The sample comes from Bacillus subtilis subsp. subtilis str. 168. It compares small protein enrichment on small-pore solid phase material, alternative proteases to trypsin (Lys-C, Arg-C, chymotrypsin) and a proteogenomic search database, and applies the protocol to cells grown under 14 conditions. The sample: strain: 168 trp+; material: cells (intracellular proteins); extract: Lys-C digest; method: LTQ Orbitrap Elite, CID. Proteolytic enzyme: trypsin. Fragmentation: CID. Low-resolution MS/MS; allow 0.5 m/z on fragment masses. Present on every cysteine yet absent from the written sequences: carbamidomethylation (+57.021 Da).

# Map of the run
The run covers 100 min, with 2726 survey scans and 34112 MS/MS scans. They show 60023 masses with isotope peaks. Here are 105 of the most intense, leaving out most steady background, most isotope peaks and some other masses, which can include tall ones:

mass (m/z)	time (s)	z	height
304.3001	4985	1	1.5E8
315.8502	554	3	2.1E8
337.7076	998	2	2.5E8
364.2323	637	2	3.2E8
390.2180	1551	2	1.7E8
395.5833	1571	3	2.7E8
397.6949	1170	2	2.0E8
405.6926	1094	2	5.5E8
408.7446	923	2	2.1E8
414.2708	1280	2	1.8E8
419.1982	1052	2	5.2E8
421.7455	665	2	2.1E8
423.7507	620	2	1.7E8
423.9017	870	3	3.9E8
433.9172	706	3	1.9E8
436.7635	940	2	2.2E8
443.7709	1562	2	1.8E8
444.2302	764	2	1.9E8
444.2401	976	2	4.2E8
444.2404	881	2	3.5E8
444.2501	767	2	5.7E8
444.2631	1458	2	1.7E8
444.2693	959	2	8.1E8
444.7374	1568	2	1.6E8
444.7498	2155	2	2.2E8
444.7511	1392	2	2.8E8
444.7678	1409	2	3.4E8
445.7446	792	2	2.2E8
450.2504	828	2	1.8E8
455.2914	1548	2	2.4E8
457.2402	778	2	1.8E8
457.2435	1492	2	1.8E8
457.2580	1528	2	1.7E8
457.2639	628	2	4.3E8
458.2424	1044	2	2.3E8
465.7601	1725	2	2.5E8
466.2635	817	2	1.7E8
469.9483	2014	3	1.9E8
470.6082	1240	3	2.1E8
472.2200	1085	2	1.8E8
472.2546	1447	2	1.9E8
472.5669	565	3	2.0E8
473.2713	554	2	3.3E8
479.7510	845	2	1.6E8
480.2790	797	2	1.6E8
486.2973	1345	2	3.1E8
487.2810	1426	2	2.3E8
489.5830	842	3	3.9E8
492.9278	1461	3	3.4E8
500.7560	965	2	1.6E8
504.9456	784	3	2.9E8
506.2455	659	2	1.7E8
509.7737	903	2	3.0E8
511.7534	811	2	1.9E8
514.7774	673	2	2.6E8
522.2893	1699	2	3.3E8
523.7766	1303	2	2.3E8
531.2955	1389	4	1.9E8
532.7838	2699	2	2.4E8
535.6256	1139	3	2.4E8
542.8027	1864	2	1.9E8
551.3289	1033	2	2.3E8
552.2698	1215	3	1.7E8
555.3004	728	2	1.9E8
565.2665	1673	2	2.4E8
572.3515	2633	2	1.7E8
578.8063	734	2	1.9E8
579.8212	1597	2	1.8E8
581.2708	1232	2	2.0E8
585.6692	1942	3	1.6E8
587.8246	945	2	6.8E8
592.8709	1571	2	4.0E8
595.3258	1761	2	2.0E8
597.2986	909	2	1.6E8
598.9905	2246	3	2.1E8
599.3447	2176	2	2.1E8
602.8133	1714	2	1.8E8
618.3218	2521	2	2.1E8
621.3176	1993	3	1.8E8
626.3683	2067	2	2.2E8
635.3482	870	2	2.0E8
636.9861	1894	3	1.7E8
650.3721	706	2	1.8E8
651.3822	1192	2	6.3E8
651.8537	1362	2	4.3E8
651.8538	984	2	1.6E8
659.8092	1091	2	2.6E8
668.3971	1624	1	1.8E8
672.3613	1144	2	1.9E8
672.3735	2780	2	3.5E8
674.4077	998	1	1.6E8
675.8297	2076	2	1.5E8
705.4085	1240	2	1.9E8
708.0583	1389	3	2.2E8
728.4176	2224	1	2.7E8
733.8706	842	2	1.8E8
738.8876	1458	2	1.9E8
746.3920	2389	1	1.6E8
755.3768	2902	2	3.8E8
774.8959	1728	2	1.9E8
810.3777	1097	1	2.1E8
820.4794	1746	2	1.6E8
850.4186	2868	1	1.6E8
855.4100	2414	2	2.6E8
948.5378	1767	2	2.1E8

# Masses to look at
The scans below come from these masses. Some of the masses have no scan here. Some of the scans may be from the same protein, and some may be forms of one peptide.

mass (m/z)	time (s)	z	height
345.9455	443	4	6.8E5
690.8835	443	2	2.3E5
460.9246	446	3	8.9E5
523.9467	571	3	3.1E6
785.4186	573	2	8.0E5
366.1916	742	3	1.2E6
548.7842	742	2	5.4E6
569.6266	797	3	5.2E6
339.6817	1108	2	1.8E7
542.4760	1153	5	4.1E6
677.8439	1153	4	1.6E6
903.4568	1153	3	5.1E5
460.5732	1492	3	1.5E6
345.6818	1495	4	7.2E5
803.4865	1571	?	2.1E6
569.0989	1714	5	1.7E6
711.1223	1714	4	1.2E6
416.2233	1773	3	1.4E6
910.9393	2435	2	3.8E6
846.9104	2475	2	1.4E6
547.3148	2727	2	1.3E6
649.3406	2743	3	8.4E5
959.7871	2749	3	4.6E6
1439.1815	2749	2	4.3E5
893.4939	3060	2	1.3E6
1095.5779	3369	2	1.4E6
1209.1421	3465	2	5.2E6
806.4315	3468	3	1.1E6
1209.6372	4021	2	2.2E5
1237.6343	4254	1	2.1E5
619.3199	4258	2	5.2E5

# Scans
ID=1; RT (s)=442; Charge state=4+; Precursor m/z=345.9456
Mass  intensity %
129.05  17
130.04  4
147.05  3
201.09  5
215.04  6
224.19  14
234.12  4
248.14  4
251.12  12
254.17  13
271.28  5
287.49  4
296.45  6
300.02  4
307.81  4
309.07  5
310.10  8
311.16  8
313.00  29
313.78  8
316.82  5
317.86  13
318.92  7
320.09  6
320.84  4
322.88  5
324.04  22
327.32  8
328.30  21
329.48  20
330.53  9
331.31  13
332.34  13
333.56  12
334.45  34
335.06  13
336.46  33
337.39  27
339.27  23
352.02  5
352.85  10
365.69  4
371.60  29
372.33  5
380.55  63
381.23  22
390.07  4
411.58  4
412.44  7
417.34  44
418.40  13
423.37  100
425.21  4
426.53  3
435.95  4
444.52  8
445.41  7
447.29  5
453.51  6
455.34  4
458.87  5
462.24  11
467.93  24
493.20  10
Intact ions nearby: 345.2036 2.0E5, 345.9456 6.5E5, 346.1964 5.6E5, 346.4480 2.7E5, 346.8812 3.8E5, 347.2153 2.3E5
Best match: LHELKPSEGSRK
Estimated confidence: very high
From: Large ribosomal subunit protein uL15 (rplO, P19946)
Peaks accounted for: 147.05 is y1; 251.12 is b2; 332.34 is y6++; 380.55 is y7++; 423.37 is y11+++; 447.29 is y4; 467.93 is b8++; 493.20 is b4

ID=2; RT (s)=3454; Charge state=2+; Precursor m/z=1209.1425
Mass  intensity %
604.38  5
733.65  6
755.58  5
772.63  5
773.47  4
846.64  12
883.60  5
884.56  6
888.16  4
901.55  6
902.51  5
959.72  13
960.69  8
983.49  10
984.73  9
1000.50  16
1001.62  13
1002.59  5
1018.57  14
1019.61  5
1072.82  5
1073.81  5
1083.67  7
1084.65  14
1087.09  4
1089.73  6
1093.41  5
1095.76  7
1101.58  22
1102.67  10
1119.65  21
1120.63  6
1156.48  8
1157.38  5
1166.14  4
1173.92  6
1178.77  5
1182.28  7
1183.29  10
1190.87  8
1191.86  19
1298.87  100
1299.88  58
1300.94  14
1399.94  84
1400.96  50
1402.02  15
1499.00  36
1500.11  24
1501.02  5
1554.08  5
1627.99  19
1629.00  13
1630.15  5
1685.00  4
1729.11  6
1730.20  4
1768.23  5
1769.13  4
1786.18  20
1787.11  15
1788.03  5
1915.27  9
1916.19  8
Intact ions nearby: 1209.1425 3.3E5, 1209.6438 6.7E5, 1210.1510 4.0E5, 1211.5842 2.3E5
Best match: LNGFAEGTEVTPELLLETGVISK
Estimated confidence: very high
From: Large ribosomal subunit protein uL15 (rplO, P19946)
Peaks accounted for: 733.65 is y7; 772.63 is b8-H2O; 846.64 is y8; 884.56 is y17-H2O++; 901.55 is b9-H2O; 959.72 is y9; 960.69 is y9 iso1; 1000.50 is b10-H2O; 1018.57 is b10; 1019.61 is b10 iso1; 1072.82 is y10; 1095.76 is y21++; 1101.58 is b11-H2O; 1119.65 is b11; 1120.63 is b11 iso1; 1298.87 is y12; 1299.88 is y12 iso1; 1399.94 is y13; 1400.96 is y13 iso1; 1499.00 is y14; 1500.11 is y14 iso1; 1627.99 is y15; 1629.00 is y15 iso1; 1685.00 is b16; 1729.11 is y16; 1730.20 is y16 iso1; 1768.23 is y17-H2O; 1786.18 is y17; 1787.11 is y17 iso1; 1915.27 is y18; 1916.19 is y18 iso1

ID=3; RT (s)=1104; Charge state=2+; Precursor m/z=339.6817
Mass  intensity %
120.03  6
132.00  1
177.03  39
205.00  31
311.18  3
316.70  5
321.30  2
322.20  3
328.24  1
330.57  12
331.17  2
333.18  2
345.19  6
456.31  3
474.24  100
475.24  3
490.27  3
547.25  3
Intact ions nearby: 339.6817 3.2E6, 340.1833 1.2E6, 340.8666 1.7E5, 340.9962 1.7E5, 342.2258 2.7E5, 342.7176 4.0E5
Best match: not identified

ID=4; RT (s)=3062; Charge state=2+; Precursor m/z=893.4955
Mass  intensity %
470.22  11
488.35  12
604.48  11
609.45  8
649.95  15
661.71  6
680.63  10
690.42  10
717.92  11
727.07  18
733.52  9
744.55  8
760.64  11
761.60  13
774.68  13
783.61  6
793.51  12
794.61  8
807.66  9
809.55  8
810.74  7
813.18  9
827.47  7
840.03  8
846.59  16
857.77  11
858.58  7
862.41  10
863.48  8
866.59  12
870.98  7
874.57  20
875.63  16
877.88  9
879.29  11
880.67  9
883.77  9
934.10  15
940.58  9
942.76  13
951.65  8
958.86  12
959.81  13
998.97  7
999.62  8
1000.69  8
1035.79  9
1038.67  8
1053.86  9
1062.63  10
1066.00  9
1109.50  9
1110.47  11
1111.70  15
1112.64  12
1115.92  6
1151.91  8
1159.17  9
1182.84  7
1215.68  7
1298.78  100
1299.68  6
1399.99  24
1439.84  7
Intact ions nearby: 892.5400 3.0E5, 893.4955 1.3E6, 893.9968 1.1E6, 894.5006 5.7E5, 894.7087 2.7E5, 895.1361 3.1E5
Compared with scan 2, this peptide measures about 631.29 Da lighter. The peaks in common include scan 2's y7, y8, y9, y12 and y13. Shifted by that mass: that scan's b11 to 488.35 (b5 here).
Best match: GTEVTPELLLETGVISK
Estimated confidence: high
From: Large ribosomal subunit protein uL15 (rplO, P19946)
Peaks accounted for: 470.22 is b5-H2O; 488.35 is b5; 604.48 is y6; 649.95 is y12++; 733.52 is y7; 809.55 is b8-H2O; 827.47 is b8; 846.59 is y8; 940.58 is b9; 959.81 is y9; 1182.84 is b11; 1298.78 is y12; 1299.68 is y12 iso1; 1399.99 is y13; 1439.84 is b14

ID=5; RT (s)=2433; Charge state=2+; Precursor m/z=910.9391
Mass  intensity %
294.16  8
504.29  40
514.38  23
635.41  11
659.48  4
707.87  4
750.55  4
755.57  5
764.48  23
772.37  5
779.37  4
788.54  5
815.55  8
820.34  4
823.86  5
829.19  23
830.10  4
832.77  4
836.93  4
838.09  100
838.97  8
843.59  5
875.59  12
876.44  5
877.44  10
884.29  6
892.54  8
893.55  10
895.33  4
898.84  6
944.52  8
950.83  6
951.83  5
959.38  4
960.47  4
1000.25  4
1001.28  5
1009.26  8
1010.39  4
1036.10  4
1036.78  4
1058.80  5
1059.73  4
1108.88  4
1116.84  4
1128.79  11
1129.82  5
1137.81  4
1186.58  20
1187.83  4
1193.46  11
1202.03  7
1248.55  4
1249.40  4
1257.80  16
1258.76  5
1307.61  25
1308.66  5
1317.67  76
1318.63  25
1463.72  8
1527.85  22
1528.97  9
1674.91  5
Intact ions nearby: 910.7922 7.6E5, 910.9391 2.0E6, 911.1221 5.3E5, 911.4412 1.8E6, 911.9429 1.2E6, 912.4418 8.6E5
Best match: SGGGVRPGFEGGQMPLFQ
Estimated confidence: very high
From: Large ribosomal subunit protein uL15 (rplO, P19946)
Peaks accounted for: 294.16 is y2; 504.29 is y4; 514.38 is b6; 635.41 is y5; 764.48 is b16++; 815.55 is b9; 820.34 is y7; 838.09 is b17++; 877.44 is y8; 944.52 is b10; 1186.58 is b13; 1307.61 is y12; 1308.66 is y12 iso1; 1317.67 is b14; 1318.63 is b14 iso1; 1463.72 is y13; 1527.85 is b16; 1528.97 is b16 iso1; 1674.91 is b17

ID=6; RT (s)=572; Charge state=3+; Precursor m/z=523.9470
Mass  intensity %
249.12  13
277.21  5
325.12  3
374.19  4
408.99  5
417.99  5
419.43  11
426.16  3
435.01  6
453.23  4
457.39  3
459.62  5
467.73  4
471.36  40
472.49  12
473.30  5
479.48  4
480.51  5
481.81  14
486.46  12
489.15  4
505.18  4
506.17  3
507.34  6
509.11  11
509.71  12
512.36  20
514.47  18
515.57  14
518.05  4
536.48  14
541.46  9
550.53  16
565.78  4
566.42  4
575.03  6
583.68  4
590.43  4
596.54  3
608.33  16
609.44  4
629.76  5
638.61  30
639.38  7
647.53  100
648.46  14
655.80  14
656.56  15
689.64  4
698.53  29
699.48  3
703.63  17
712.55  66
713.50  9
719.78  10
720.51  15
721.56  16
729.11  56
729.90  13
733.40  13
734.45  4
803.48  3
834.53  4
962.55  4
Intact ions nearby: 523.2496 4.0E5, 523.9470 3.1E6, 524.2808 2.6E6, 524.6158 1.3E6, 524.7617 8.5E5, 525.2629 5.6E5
Best match: IYYRHTQHPGGLK
Estimated confidence: very high
From: Large ribosomal subunit protein uL13 (rplM, P70974)
Peaks accounted for: 249.12 is a2; 277.21 is b2; 374.19 is y4; 419.43 is y8++; 471.36 is y5; 472.49 is y5 iso1; 481.81 is b7++; 486.46 is y12+++; 541.46 is b8-H2O++; 550.53 is b8++; 565.78 is y10++; 608.33 is y6; 609.44 is y6 iso1; 638.61 is y11-H2O++; 647.53 is y11++; 655.80 is b11++; 703.63 is b12-H2O++; 712.55 is b12++; 729.11 is y12++; 733.40 is b5; 734.45 is b5 iso1; 834.53 is b6; 962.55 is b7

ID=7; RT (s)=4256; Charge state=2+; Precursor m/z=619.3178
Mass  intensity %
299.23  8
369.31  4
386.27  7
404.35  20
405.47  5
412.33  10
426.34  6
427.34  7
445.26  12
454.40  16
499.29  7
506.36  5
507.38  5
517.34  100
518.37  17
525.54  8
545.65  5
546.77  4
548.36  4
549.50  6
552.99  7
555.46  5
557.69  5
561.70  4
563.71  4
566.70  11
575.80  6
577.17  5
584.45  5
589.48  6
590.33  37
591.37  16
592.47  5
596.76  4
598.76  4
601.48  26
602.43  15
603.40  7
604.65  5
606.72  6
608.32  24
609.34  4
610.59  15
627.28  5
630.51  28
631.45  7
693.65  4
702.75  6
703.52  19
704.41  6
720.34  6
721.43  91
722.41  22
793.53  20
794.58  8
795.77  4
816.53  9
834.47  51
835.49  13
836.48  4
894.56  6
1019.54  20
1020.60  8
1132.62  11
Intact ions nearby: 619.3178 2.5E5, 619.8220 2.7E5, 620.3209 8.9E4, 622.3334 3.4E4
Best match: DDLTYILGQLS
Estimated confidence: very high
From: Phosphoserine phosphatase RsbX (rsbX, P17906)
Peaks accounted for: 386.27 is y4-H2O; 404.35 is y4; 405.47 is y4 iso1; 427.34 is b4-H2O; 445.26 is b4; 499.29 is y5-H2O; 517.34 is y5; 518.37 is y5 iso1; 590.33 is b5-H2O; 591.37 is b5-H2O iso1; 608.32 is b5; 609.34 is b5 iso1; 610.59 is precursor-H2O++; 630.51 is y6; 631.45 is y6 iso1; 721.43 is b6; 722.41 is b6 iso1; 793.53 is y7; 794.58 is y7 iso1; 816.53 is b7-H2O; 834.47 is b7; 835.49 is b7 iso1; 894.56 is y8; 1019.54 is b9; 1020.60 is b9 iso1; 1132.62 is b10

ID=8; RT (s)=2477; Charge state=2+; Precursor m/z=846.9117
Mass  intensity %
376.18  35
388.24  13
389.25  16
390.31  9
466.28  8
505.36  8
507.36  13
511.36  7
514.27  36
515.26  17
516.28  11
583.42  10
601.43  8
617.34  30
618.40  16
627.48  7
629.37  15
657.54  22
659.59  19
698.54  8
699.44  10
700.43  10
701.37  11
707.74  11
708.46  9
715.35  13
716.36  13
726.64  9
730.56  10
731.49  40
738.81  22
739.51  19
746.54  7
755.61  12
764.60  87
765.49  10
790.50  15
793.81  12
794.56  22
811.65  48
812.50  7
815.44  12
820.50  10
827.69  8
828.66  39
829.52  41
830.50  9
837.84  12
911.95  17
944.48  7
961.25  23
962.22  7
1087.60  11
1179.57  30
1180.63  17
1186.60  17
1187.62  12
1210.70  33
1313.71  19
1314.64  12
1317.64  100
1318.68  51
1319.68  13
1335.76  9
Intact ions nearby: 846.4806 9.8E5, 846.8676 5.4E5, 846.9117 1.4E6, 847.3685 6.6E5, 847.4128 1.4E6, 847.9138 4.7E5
Compared with scan 5, this peptide measures about 128.05 Da lighter. Shared peaks include that scan's b6, b9, b10, b13, b14 and b16++. Shifted by that mass: that scan's y4 to 376.18 (y3 here), y5 to 507.36 (y4 here), y12 to 1179.57 (y11 here), y13 to 1335.76 (y12 here).
Best match: SGGGVRPGFEGGQMPLF
Estimated confidence: very high
From: Large ribosomal subunit protein uL15 (rplO, P19946)
Peaks accounted for: 376.18 is y3; 507.36 is y4; 514.27 is b6; 515.26 is b6 iso1; 583.42 is a7; 617.34 is y5-H2O; 618.40 is y5-H2O iso1; 746.54 is y14++; 764.60 is b16++; 815.44 is b9; 837.84 is precursor-H2O++; 944.48 is b10; 1179.57 is y11; 1180.63 is y11 iso1; 1186.60 is b13; 1187.62 is b13 iso1; 1317.64 is b14; 1318.68 is b14 iso1; 1335.76 is y12

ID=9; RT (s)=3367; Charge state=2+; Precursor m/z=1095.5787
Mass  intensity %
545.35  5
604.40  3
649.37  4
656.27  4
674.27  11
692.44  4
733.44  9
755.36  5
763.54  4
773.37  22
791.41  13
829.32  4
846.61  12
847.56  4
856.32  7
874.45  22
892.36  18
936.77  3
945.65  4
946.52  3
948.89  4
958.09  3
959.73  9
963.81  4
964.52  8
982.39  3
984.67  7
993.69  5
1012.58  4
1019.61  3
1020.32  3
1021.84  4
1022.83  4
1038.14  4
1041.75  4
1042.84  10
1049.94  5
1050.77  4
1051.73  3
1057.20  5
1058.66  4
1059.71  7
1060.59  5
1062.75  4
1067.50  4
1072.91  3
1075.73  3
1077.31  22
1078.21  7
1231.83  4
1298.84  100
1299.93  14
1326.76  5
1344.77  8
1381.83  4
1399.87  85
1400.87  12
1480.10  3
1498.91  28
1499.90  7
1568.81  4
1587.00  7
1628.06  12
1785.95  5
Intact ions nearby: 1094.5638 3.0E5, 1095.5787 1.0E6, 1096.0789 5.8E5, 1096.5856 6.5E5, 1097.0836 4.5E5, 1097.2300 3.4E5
Compared with scan 2, the neutral mass is about 227.13 Da lighter. Recurring here: scan 2's y7, y8, y9, y12, y13, y14 and y15. Shifted by that mass: that scan's b10 to 791.41 (b8 here), b11 to 892.36 (b9 here).
Best match: GFAEGTEVTPELLLETGVISK
Estimated confidence: very high
From: Large ribosomal subunit protein uL15 (rplO, P19946)
Peaks accounted for: 545.35 is b6-H2O; 604.40 is y6; 674.27 is b7-H2O; 692.44 is b7; 733.44 is y7; 763.54 is a8; 773.37 is b8-H2O; 791.41 is b8; 846.61 is y8; 847.56 is y8 iso1; 874.45 is b9-H2O; 892.36 is b9; 958.09 is y18++; 959.73 is y9; 993.69 is y19++; 1298.84 is y12; 1299.93 is y12 iso1; 1326.76 is b13-H2O; 1344.77 is b13; 1381.83 is y13-H2O; 1399.87 is y13; 1400.87 is y13 iso1; 1498.91 is y14; 1499.90 is y14 iso1; 1568.81 is b15-H2O; 1587.00 is b15; 1628.06 is y15

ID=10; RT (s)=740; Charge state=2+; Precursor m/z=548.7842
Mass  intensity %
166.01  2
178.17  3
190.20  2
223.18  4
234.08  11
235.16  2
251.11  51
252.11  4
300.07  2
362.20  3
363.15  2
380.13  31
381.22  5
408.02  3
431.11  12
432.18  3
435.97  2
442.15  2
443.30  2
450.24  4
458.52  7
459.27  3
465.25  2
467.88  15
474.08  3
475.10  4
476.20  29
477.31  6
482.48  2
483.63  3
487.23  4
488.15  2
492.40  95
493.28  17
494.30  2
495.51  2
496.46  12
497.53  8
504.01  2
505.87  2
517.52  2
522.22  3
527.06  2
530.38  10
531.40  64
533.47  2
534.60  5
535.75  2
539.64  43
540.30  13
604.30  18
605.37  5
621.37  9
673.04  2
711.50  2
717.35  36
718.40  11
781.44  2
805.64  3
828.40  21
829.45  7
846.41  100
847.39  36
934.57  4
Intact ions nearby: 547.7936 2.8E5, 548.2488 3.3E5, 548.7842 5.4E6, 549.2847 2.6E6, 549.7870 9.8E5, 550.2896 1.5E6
Relative to scan 1, the neutral mass is about 284.20 Da lighter. The peaks in common include that scan's b2, b4 and b8++.
Best match: LHELKPSEGS
Estimated confidence: very high
From: Large ribosomal subunit protein uL15 (rplO, P19946)
Peaks accounted for: 223.18 is a2; 234.08 is b2-NH3; 251.11 is b2; 362.20 is b3-H2O; 380.13 is b3; 381.22 is b3 iso1; 465.25 is a4; 467.88 is b8++; 476.20 is y5; 477.31 is y5 iso1; 492.40 is y9++; 493.28 is b4; 494.30 is b4 iso1; 496.46 is b9++; 539.64 is precursor-H2O++; 604.30 is y6; 605.37 is y6 iso1; 621.37 is b5; 717.35 is y7; 828.40 is y8-H2O; 846.41 is y8; 847.39 is y8 iso1; 934.57 is b8

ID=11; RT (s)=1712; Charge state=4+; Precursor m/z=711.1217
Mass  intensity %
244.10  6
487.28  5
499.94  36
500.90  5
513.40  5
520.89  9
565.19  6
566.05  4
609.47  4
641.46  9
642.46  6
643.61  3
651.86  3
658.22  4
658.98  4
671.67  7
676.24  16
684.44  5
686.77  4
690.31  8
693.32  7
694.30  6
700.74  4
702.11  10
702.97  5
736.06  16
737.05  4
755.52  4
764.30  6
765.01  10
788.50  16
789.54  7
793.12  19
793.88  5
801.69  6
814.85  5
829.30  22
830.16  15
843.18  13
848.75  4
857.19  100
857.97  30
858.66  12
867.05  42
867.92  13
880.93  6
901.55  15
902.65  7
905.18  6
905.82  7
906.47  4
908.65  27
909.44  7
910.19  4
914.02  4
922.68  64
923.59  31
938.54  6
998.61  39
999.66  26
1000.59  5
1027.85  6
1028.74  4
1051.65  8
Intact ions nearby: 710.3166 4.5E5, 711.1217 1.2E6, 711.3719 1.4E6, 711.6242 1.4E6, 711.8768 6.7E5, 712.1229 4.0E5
Best match: GQNARSGGGVRPGFEGGQMPLFQRLPK
Estimated confidence: very high
From: Large ribosomal subunit protein uL15 (rplO, P19946)
Peaks accounted for: 244.10 is y2; 499.94 is y8++; 513.40 is y4; 520.89 is b11++; 641.46 is y5; 736.06 is b15++; 788.50 is y6; 789.54 is y6 iso1; 793.12 is b17++; 829.30 is b24+++; 857.19 is b18++; 867.05 is b25+++; 901.55 is y7 or y16++; 922.68 is b19++; 998.61 is y8; 999.66 is y8 iso1

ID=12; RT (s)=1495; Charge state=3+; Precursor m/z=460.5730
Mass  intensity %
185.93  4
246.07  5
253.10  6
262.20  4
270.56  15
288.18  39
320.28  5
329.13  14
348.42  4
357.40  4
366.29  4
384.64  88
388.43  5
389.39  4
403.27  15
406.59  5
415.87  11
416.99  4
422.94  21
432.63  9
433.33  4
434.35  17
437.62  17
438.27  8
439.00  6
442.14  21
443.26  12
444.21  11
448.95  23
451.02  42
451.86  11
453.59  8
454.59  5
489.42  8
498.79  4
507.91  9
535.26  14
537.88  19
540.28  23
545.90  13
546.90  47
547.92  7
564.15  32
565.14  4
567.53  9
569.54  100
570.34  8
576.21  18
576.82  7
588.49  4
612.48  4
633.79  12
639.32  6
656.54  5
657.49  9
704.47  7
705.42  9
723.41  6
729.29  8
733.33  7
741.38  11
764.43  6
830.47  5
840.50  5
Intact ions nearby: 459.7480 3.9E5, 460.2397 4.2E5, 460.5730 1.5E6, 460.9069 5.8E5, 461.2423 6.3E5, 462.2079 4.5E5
Best match: LDHEFVVHDIR
Estimated confidence: very high
From: Putative septation protein SpoVG (spoVG, P28015)
Peaks accounted for: 288.18 is y2; 320.28 is y5++; 366.29 is b3; 384.64 is y9+++; 403.27 is y3; 422.94 is y10+++; 434.35 is y7-H2O++; 489.42 is b8++; 507.91 is y8++; 537.88 is b9-H2O++; 540.28 is y4; 546.90 is b9++; 567.53 is y9-H2O++; 576.21 is y9++; 633.79 is y10++; 639.32 is y5; 741.38 is b6; 840.50 is b7

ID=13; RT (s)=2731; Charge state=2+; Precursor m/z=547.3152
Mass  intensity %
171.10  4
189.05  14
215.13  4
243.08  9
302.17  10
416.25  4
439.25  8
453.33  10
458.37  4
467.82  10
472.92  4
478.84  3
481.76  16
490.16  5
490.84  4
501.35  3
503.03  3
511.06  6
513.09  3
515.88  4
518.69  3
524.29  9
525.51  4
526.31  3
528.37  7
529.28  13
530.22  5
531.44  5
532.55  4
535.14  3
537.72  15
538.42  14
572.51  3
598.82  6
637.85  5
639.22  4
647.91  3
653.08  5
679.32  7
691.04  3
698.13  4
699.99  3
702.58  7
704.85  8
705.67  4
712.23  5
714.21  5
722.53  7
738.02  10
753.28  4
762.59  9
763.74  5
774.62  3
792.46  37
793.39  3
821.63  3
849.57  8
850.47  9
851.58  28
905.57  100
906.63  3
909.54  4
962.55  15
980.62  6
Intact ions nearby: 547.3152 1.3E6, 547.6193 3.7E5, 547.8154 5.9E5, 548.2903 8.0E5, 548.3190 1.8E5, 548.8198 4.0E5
Best match: IEEGHLLIGL
Estimated confidence: very high
From: Phosphoribosylformylglycinamidine cyclo-ligase (purM, P12043)
Peaks accounted for: 171.10 is y2-H2O; 189.05 is y2; 215.13 is a2; 243.08 is b2; 302.17 is y3; 453.33 is b8++; 481.76 is b9++ or y9-H2O++; 528.37 is y5; 538.42 is precursor-H2O++; 679.32 is b6; 722.53 is y7; 792.46 is b7; 793.39 is b7 iso1; 851.58 is y8; 905.57 is b8; 906.63 is b8 iso1; 962.55 is b9; 980.62 is y9

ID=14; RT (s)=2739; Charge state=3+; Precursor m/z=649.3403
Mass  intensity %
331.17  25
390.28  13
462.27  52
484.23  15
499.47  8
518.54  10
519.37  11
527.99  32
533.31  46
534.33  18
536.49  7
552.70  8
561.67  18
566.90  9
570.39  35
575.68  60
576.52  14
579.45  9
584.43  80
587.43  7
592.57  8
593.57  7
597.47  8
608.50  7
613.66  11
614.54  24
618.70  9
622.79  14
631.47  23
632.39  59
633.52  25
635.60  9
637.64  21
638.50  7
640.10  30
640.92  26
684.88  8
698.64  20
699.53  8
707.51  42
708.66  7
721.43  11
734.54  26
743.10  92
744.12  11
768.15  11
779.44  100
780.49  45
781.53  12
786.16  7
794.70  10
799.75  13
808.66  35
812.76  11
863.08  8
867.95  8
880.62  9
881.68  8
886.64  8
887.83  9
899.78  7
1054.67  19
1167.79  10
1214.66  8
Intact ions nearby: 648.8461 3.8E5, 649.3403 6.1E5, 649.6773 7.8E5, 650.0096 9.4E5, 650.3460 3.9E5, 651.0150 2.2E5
Best match: DIRVIDGNNGLFVAMPSK
Estimated confidence: very high
From: Putative septation protein SpoVG (spoVG, P28015)
Peaks accounted for: 331.17 is y3; 390.28 is y7++; 462.27 is y4; 484.23 is b4; 499.47 is b9++; 527.99 is b10++; 533.31 is y5; 534.33 is y5 iso1; 579.45 is b5-H2O; 584.43 is b11++; 597.47 is b5; 632.39 is y6; 633.52 is y6 iso1; 698.64 is b13-H2O++; 707.51 is b13++; 743.10 is b14++; 779.44 is y7; 780.49 is y7 iso1; 808.66 is b15++; 1054.67 is b10

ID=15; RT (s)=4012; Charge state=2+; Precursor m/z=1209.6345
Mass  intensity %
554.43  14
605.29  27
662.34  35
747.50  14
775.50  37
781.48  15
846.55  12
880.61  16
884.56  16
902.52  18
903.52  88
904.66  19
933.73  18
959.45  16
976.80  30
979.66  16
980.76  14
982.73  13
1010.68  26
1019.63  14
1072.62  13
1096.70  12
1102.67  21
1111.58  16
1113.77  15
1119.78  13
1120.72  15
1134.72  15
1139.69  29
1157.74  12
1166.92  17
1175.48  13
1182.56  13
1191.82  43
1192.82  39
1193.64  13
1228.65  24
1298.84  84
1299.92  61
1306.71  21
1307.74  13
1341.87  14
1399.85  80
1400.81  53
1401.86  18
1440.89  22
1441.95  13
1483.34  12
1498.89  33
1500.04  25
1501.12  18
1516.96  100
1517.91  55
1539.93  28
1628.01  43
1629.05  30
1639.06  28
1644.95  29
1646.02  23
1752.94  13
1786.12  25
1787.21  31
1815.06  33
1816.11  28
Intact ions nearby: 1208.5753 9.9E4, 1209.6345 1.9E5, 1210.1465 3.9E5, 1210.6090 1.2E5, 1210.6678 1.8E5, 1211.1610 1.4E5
Against scan 2, this peptide measures about 0.98 Da heavier. Recurring here: that scan's y8, y10, y12, y13, y14, y15 and y17.
Best match: LN(+0.98)GFAEGTEVTPELLLETGVISK
Estimated confidence: moderate
From: Large ribosomal subunit protein uL15 (rplO, P19946), if the peptide is right
Peaks accounted for: 605.29 is a6; 846.55 is y8; 902.52 is b9-H2O; 903.52 is b9-NH3; 904.66 is b9-NH3 iso1; 1019.63 is b10; 1072.62 is y10; 1102.67 is b11-H2O; 1120.72 is b11; 1298.84 is y12; 1299.92 is y12 iso1; 1399.85 is y13; 1400.81 is y13 iso1; 1498.89 is y14; 1500.04 is y14 iso1; 1628.01 is y15; 1629.05 is y15 iso1; 1786.12 is y17; 1787.21 is y17 iso1; 1815.06 is b17; 1816.11 is b17 iso1

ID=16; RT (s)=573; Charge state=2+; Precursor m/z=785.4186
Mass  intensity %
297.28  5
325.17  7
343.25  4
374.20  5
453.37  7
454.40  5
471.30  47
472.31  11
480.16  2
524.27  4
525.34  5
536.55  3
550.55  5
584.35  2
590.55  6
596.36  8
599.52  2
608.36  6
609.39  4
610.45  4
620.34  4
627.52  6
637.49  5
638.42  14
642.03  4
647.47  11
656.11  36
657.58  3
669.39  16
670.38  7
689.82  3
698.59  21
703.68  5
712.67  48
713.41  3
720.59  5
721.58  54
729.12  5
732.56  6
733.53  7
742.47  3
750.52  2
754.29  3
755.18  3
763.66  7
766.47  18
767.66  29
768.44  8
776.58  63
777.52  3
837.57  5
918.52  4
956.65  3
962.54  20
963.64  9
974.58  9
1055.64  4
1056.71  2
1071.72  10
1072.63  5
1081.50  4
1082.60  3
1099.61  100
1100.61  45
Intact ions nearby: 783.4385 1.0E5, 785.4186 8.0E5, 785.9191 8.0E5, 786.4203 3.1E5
Same neutral mass as scan 6, at another charge and at about the same time. Shared peaks include scan 6's b5, b7, b11++, b12++, y4, y5, y6 and y11++.
Best match: IYYRHTQHPGGLK
Estimated confidence: very high
From: Large ribosomal subunit protein uL13 (rplM, P70974)
Peaks accounted for: 374.20 is y4; 453.37 is y5-H2O; 471.30 is y5; 472.31 is y5 iso1; 596.36 is b4; 608.36 is y6; 638.42 is y11-H2O++; 647.47 is y11++; 656.11 is b11++; 712.67 is b12++; 733.53 is b5; 776.58 is precursor-H2O++; 837.57 is y8; 956.65 is y9-H2O; 962.54 is b7; 963.64 is b7 iso1; 974.58 is y9; 1081.50 is b8-H2O; 1099.61 is b8; 1100.61 is b8 iso1

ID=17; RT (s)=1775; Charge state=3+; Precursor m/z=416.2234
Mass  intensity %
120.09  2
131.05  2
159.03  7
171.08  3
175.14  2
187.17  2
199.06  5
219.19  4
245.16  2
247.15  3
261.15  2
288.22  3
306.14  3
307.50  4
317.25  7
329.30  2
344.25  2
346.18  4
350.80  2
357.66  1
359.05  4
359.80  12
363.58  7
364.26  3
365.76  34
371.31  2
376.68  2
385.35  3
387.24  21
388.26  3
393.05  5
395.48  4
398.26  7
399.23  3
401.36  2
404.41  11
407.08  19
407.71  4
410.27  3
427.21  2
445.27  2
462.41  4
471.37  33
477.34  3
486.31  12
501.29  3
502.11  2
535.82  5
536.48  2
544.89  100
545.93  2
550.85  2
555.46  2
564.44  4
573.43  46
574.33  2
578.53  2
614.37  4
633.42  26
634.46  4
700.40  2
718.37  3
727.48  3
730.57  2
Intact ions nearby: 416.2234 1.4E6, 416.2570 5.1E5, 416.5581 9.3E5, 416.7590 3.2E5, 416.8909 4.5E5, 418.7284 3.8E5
Best match: TGFTLIHSGWK
Estimated confidence: very high
From: Uncharacterized protein YndB (yndB, O31806)
Peaks accounted for: 120.09 is imm F; 131.05 is a2; 306.14 is b3; 407.08 is b4; 471.37 is y8++; 477.34 is y4; 544.89 is y9++; 573.43 is y10++; 614.37 is y5; 633.42 is b6; 634.46 is b6 iso1; 727.48 is y6

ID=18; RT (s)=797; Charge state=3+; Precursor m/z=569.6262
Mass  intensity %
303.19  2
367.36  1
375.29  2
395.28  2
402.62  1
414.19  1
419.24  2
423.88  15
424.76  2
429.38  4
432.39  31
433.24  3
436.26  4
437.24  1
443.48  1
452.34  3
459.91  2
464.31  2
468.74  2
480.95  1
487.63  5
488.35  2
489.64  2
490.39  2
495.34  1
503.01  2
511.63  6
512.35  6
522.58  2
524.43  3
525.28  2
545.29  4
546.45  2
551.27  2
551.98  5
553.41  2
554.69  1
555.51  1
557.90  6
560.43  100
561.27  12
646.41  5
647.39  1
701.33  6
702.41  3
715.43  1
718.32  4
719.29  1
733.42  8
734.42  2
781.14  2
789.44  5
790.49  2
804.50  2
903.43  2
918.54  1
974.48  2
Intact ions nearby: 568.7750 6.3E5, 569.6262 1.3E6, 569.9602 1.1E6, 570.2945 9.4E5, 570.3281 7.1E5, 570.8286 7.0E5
Best match: MRTTPMANASTIERK
Estimated confidence: very high
From: Large ribosomal subunit protein uL13 (rplM, P70974)
Peaks accounted for: 432.39 is y3; 433.24 is y3 iso1; 452.34 is b8++; 459.91 is y8++; 490.39 is b4; 545.29 is y4; 560.43 is y10++; 646.41 is y5; 647.39 is y5 iso1; 718.32 is b6; 719.29 is b6 iso1; 733.42 is y6; 734.42 is y6 iso1; 781.14 is b14++; 789.44 is b7; 790.49 is b7 iso1

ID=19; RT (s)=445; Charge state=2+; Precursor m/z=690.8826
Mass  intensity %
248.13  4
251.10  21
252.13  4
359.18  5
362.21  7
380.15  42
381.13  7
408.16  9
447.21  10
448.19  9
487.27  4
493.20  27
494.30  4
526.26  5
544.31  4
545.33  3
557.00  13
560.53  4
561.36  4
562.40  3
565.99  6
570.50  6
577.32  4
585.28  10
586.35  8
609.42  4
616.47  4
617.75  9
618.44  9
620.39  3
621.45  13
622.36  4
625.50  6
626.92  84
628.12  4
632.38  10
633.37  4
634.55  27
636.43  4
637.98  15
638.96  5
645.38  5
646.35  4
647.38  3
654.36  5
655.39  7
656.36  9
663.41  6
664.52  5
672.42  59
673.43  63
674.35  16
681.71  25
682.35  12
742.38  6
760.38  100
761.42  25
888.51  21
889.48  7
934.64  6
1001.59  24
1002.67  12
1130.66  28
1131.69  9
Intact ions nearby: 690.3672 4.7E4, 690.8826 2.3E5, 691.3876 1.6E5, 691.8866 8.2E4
Same neutral mass as scan 1, in a different charge state and at about the same time. Recurring here: that scan's b2, b4 and y4.
Best match: LHELKPSEGSRK
Estimated confidence: very high
From: Large ribosomal subunit protein uL15 (rplO, P19946)
Peaks accounted for: 251.10 is b2; 362.21 is b3-H2O; 380.15 is b3; 381.13 is b3 iso1; 447.21 is y4; 493.20 is b4; 494.30 is b4 iso1; 557.00 is y10-H2O++; 565.99 is y10++; 621.45 is b5; 622.36 is b5 iso1; 634.55 is y11++; 645.38 is y6-H2O; 663.41 is y6; 681.71 is precursor-H2O++; 742.38 is y7-H2O; 760.38 is y7; 761.42 is y7 iso1; 888.51 is y8; 889.48 is y8 iso1; 1001.59 is y9; 1002.67 is y9 iso1; 1130.66 is y10; 1131.69 is y10 iso1

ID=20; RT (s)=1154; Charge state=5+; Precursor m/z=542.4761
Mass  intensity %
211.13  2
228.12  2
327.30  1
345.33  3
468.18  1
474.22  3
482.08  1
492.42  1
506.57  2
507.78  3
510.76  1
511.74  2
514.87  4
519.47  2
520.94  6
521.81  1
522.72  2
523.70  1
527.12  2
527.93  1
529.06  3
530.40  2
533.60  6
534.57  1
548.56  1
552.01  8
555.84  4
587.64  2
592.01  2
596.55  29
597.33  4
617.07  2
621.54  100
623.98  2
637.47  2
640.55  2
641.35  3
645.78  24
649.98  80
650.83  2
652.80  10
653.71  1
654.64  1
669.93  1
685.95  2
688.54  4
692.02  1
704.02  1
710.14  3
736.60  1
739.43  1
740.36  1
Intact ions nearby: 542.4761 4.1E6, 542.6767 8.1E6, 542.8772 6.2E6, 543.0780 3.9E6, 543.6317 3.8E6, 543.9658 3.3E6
Best match: LNVYRGSEHPHEAQKPEVYELRG
Estimated confidence: high
From: Large ribosomal subunit protein uL13 (rplM, P70974)
Peaks accounted for: 211.13 is b2-NH3; 228.12 is b2; 345.33 is y3; 474.22 is y4; 645.78 is b11++ or y11++; 652.80 is b17-NH3+++ or b17-H2O+++

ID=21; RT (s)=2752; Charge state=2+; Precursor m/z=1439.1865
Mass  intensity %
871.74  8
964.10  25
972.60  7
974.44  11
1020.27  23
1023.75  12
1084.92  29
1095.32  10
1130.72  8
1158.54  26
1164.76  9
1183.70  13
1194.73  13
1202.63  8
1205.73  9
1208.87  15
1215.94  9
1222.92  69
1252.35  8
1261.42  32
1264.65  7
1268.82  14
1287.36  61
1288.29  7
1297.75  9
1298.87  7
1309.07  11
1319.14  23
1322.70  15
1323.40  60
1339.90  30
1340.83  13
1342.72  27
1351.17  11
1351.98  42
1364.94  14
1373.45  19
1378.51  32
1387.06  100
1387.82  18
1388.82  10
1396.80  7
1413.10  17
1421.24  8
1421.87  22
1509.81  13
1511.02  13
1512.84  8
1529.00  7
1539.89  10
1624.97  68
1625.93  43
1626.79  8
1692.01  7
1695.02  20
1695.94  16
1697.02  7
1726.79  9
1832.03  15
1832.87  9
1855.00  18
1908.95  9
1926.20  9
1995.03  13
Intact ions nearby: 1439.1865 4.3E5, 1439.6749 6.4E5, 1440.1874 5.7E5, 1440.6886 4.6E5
Best match: IQDAVLNEYHRLGDTEALEFEEAGAS
Estimated confidence: high
From: Putative septation protein SpoVG (spoVG, P28015)
Peaks accounted for: 1020.27 is b18++; 1023.75 is y10; 1084.92 is b19++; 1183.70 is b10; 1222.92 is b21++; 1261.42 is y23++; 1287.36 is b22++; 1322.70 is b11-NH3; 1339.90 is b11; 1340.83 is b11 iso1; 1387.06 is b25++; 1509.81 is b13; 1624.97 is b14; 1625.93 is b14 iso1; 1695.02 is y16; 1695.94 is y16 iso1; 1832.03 is y17; 1832.87 is y17 iso1; 1855.00 is b16; 1908.95 is b17-NH3; 1926.20 is b17; 1995.03 is y18

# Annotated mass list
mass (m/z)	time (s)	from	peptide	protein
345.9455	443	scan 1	LHELKPSEGSRK	rplO
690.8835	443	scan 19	LHELKPSEGSRK	rplO
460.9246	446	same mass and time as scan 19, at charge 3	LHELKPSEGSRK	rplO
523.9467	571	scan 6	IYYRHTQHPGGLK	rplM
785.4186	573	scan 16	IYYRHTQHPGGLK	rplM
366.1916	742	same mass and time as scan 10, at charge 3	LHELKPSEGS	rplO
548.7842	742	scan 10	LHELKPSEGS	rplO
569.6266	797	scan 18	MRTTPMANASTIERK	rplM
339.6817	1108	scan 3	unlabelled	-
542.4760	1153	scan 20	LNVYRGSEHPHEAQKPEVYELRG	rplM
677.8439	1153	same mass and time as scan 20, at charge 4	LNVYRGSEHPHEAQKPEVYELRG	rplM
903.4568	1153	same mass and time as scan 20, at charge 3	LNVYRGSEHPHEAQKPEVYELRG	rplM
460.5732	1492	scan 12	LDHEFVVHDIR	spoVG
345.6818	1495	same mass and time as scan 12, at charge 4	LDHEFVVHDIR	spoVG
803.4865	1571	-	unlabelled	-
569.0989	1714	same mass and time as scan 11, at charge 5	GQNARSGGGVRPGFEGGQMPLFQRLPK	rplO
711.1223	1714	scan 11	GQNARSGGGVRPGFEGGQMPLFQRLPK	rplO
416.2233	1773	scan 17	TGFTLIHSGWK	yndB
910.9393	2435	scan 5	SGGGVRPGFEGGQMPLFQ	rplO
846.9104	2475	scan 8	SGGGVRPGFEGGQMPLF	rplO
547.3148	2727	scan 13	IEEGHLLIGL	purM
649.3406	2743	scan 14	DIRVIDGNNGLFVAMPSK	spoVG
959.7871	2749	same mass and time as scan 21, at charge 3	IQDAVLNEYHRLGDTEALEFEEAGAS	spoVG
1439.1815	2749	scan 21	IQDAVLNEYHRLGDTEALEFEEAGAS	spoVG
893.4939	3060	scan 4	GTEVTPELLLETGVISK	rplO
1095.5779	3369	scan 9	GFAEGTEVTPELLLETGVISK	rplO
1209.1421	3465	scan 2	LNGFAEGTEVTPELLLETGVISK	rplO
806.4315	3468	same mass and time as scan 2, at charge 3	LNGFAEGTEVTPELLLETGVISK	rplO
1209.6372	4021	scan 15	LN(+0.98)GFAEGTEVTPELLLETGVISK (uncertain)	rplO, if the peptide is right
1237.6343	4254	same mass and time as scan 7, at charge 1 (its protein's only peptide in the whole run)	DDLTYILGQLS	rsbX (rests on one peptide)
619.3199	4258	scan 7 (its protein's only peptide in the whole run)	DDLTYILGQLS	rsbX (rests on one peptide)

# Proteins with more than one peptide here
- Scans 1, 2, 4, 5, 8, 9, 10, 11 and 19: 8 peptides of Large ribosomal subunit protein uL15 (rplO, P19946). These scans cover residues 3-14, 37-63 and 82-104 of its 146 residues. Scan 15 may belong here too.
- Scans 6, 16, 18 and 20: 3 peptides of Large ribosomal subunit protein uL13 (rplM, P70974). These scans cover residues 1-15, 74-86 and 123-145 of its 145 residues.
- Scans 12, 14 and 21: 3 peptides of Putative septation protein SpoVG (spoVG, P28015). These scans cover residues 25-50 and 72-97 of its 97 residues.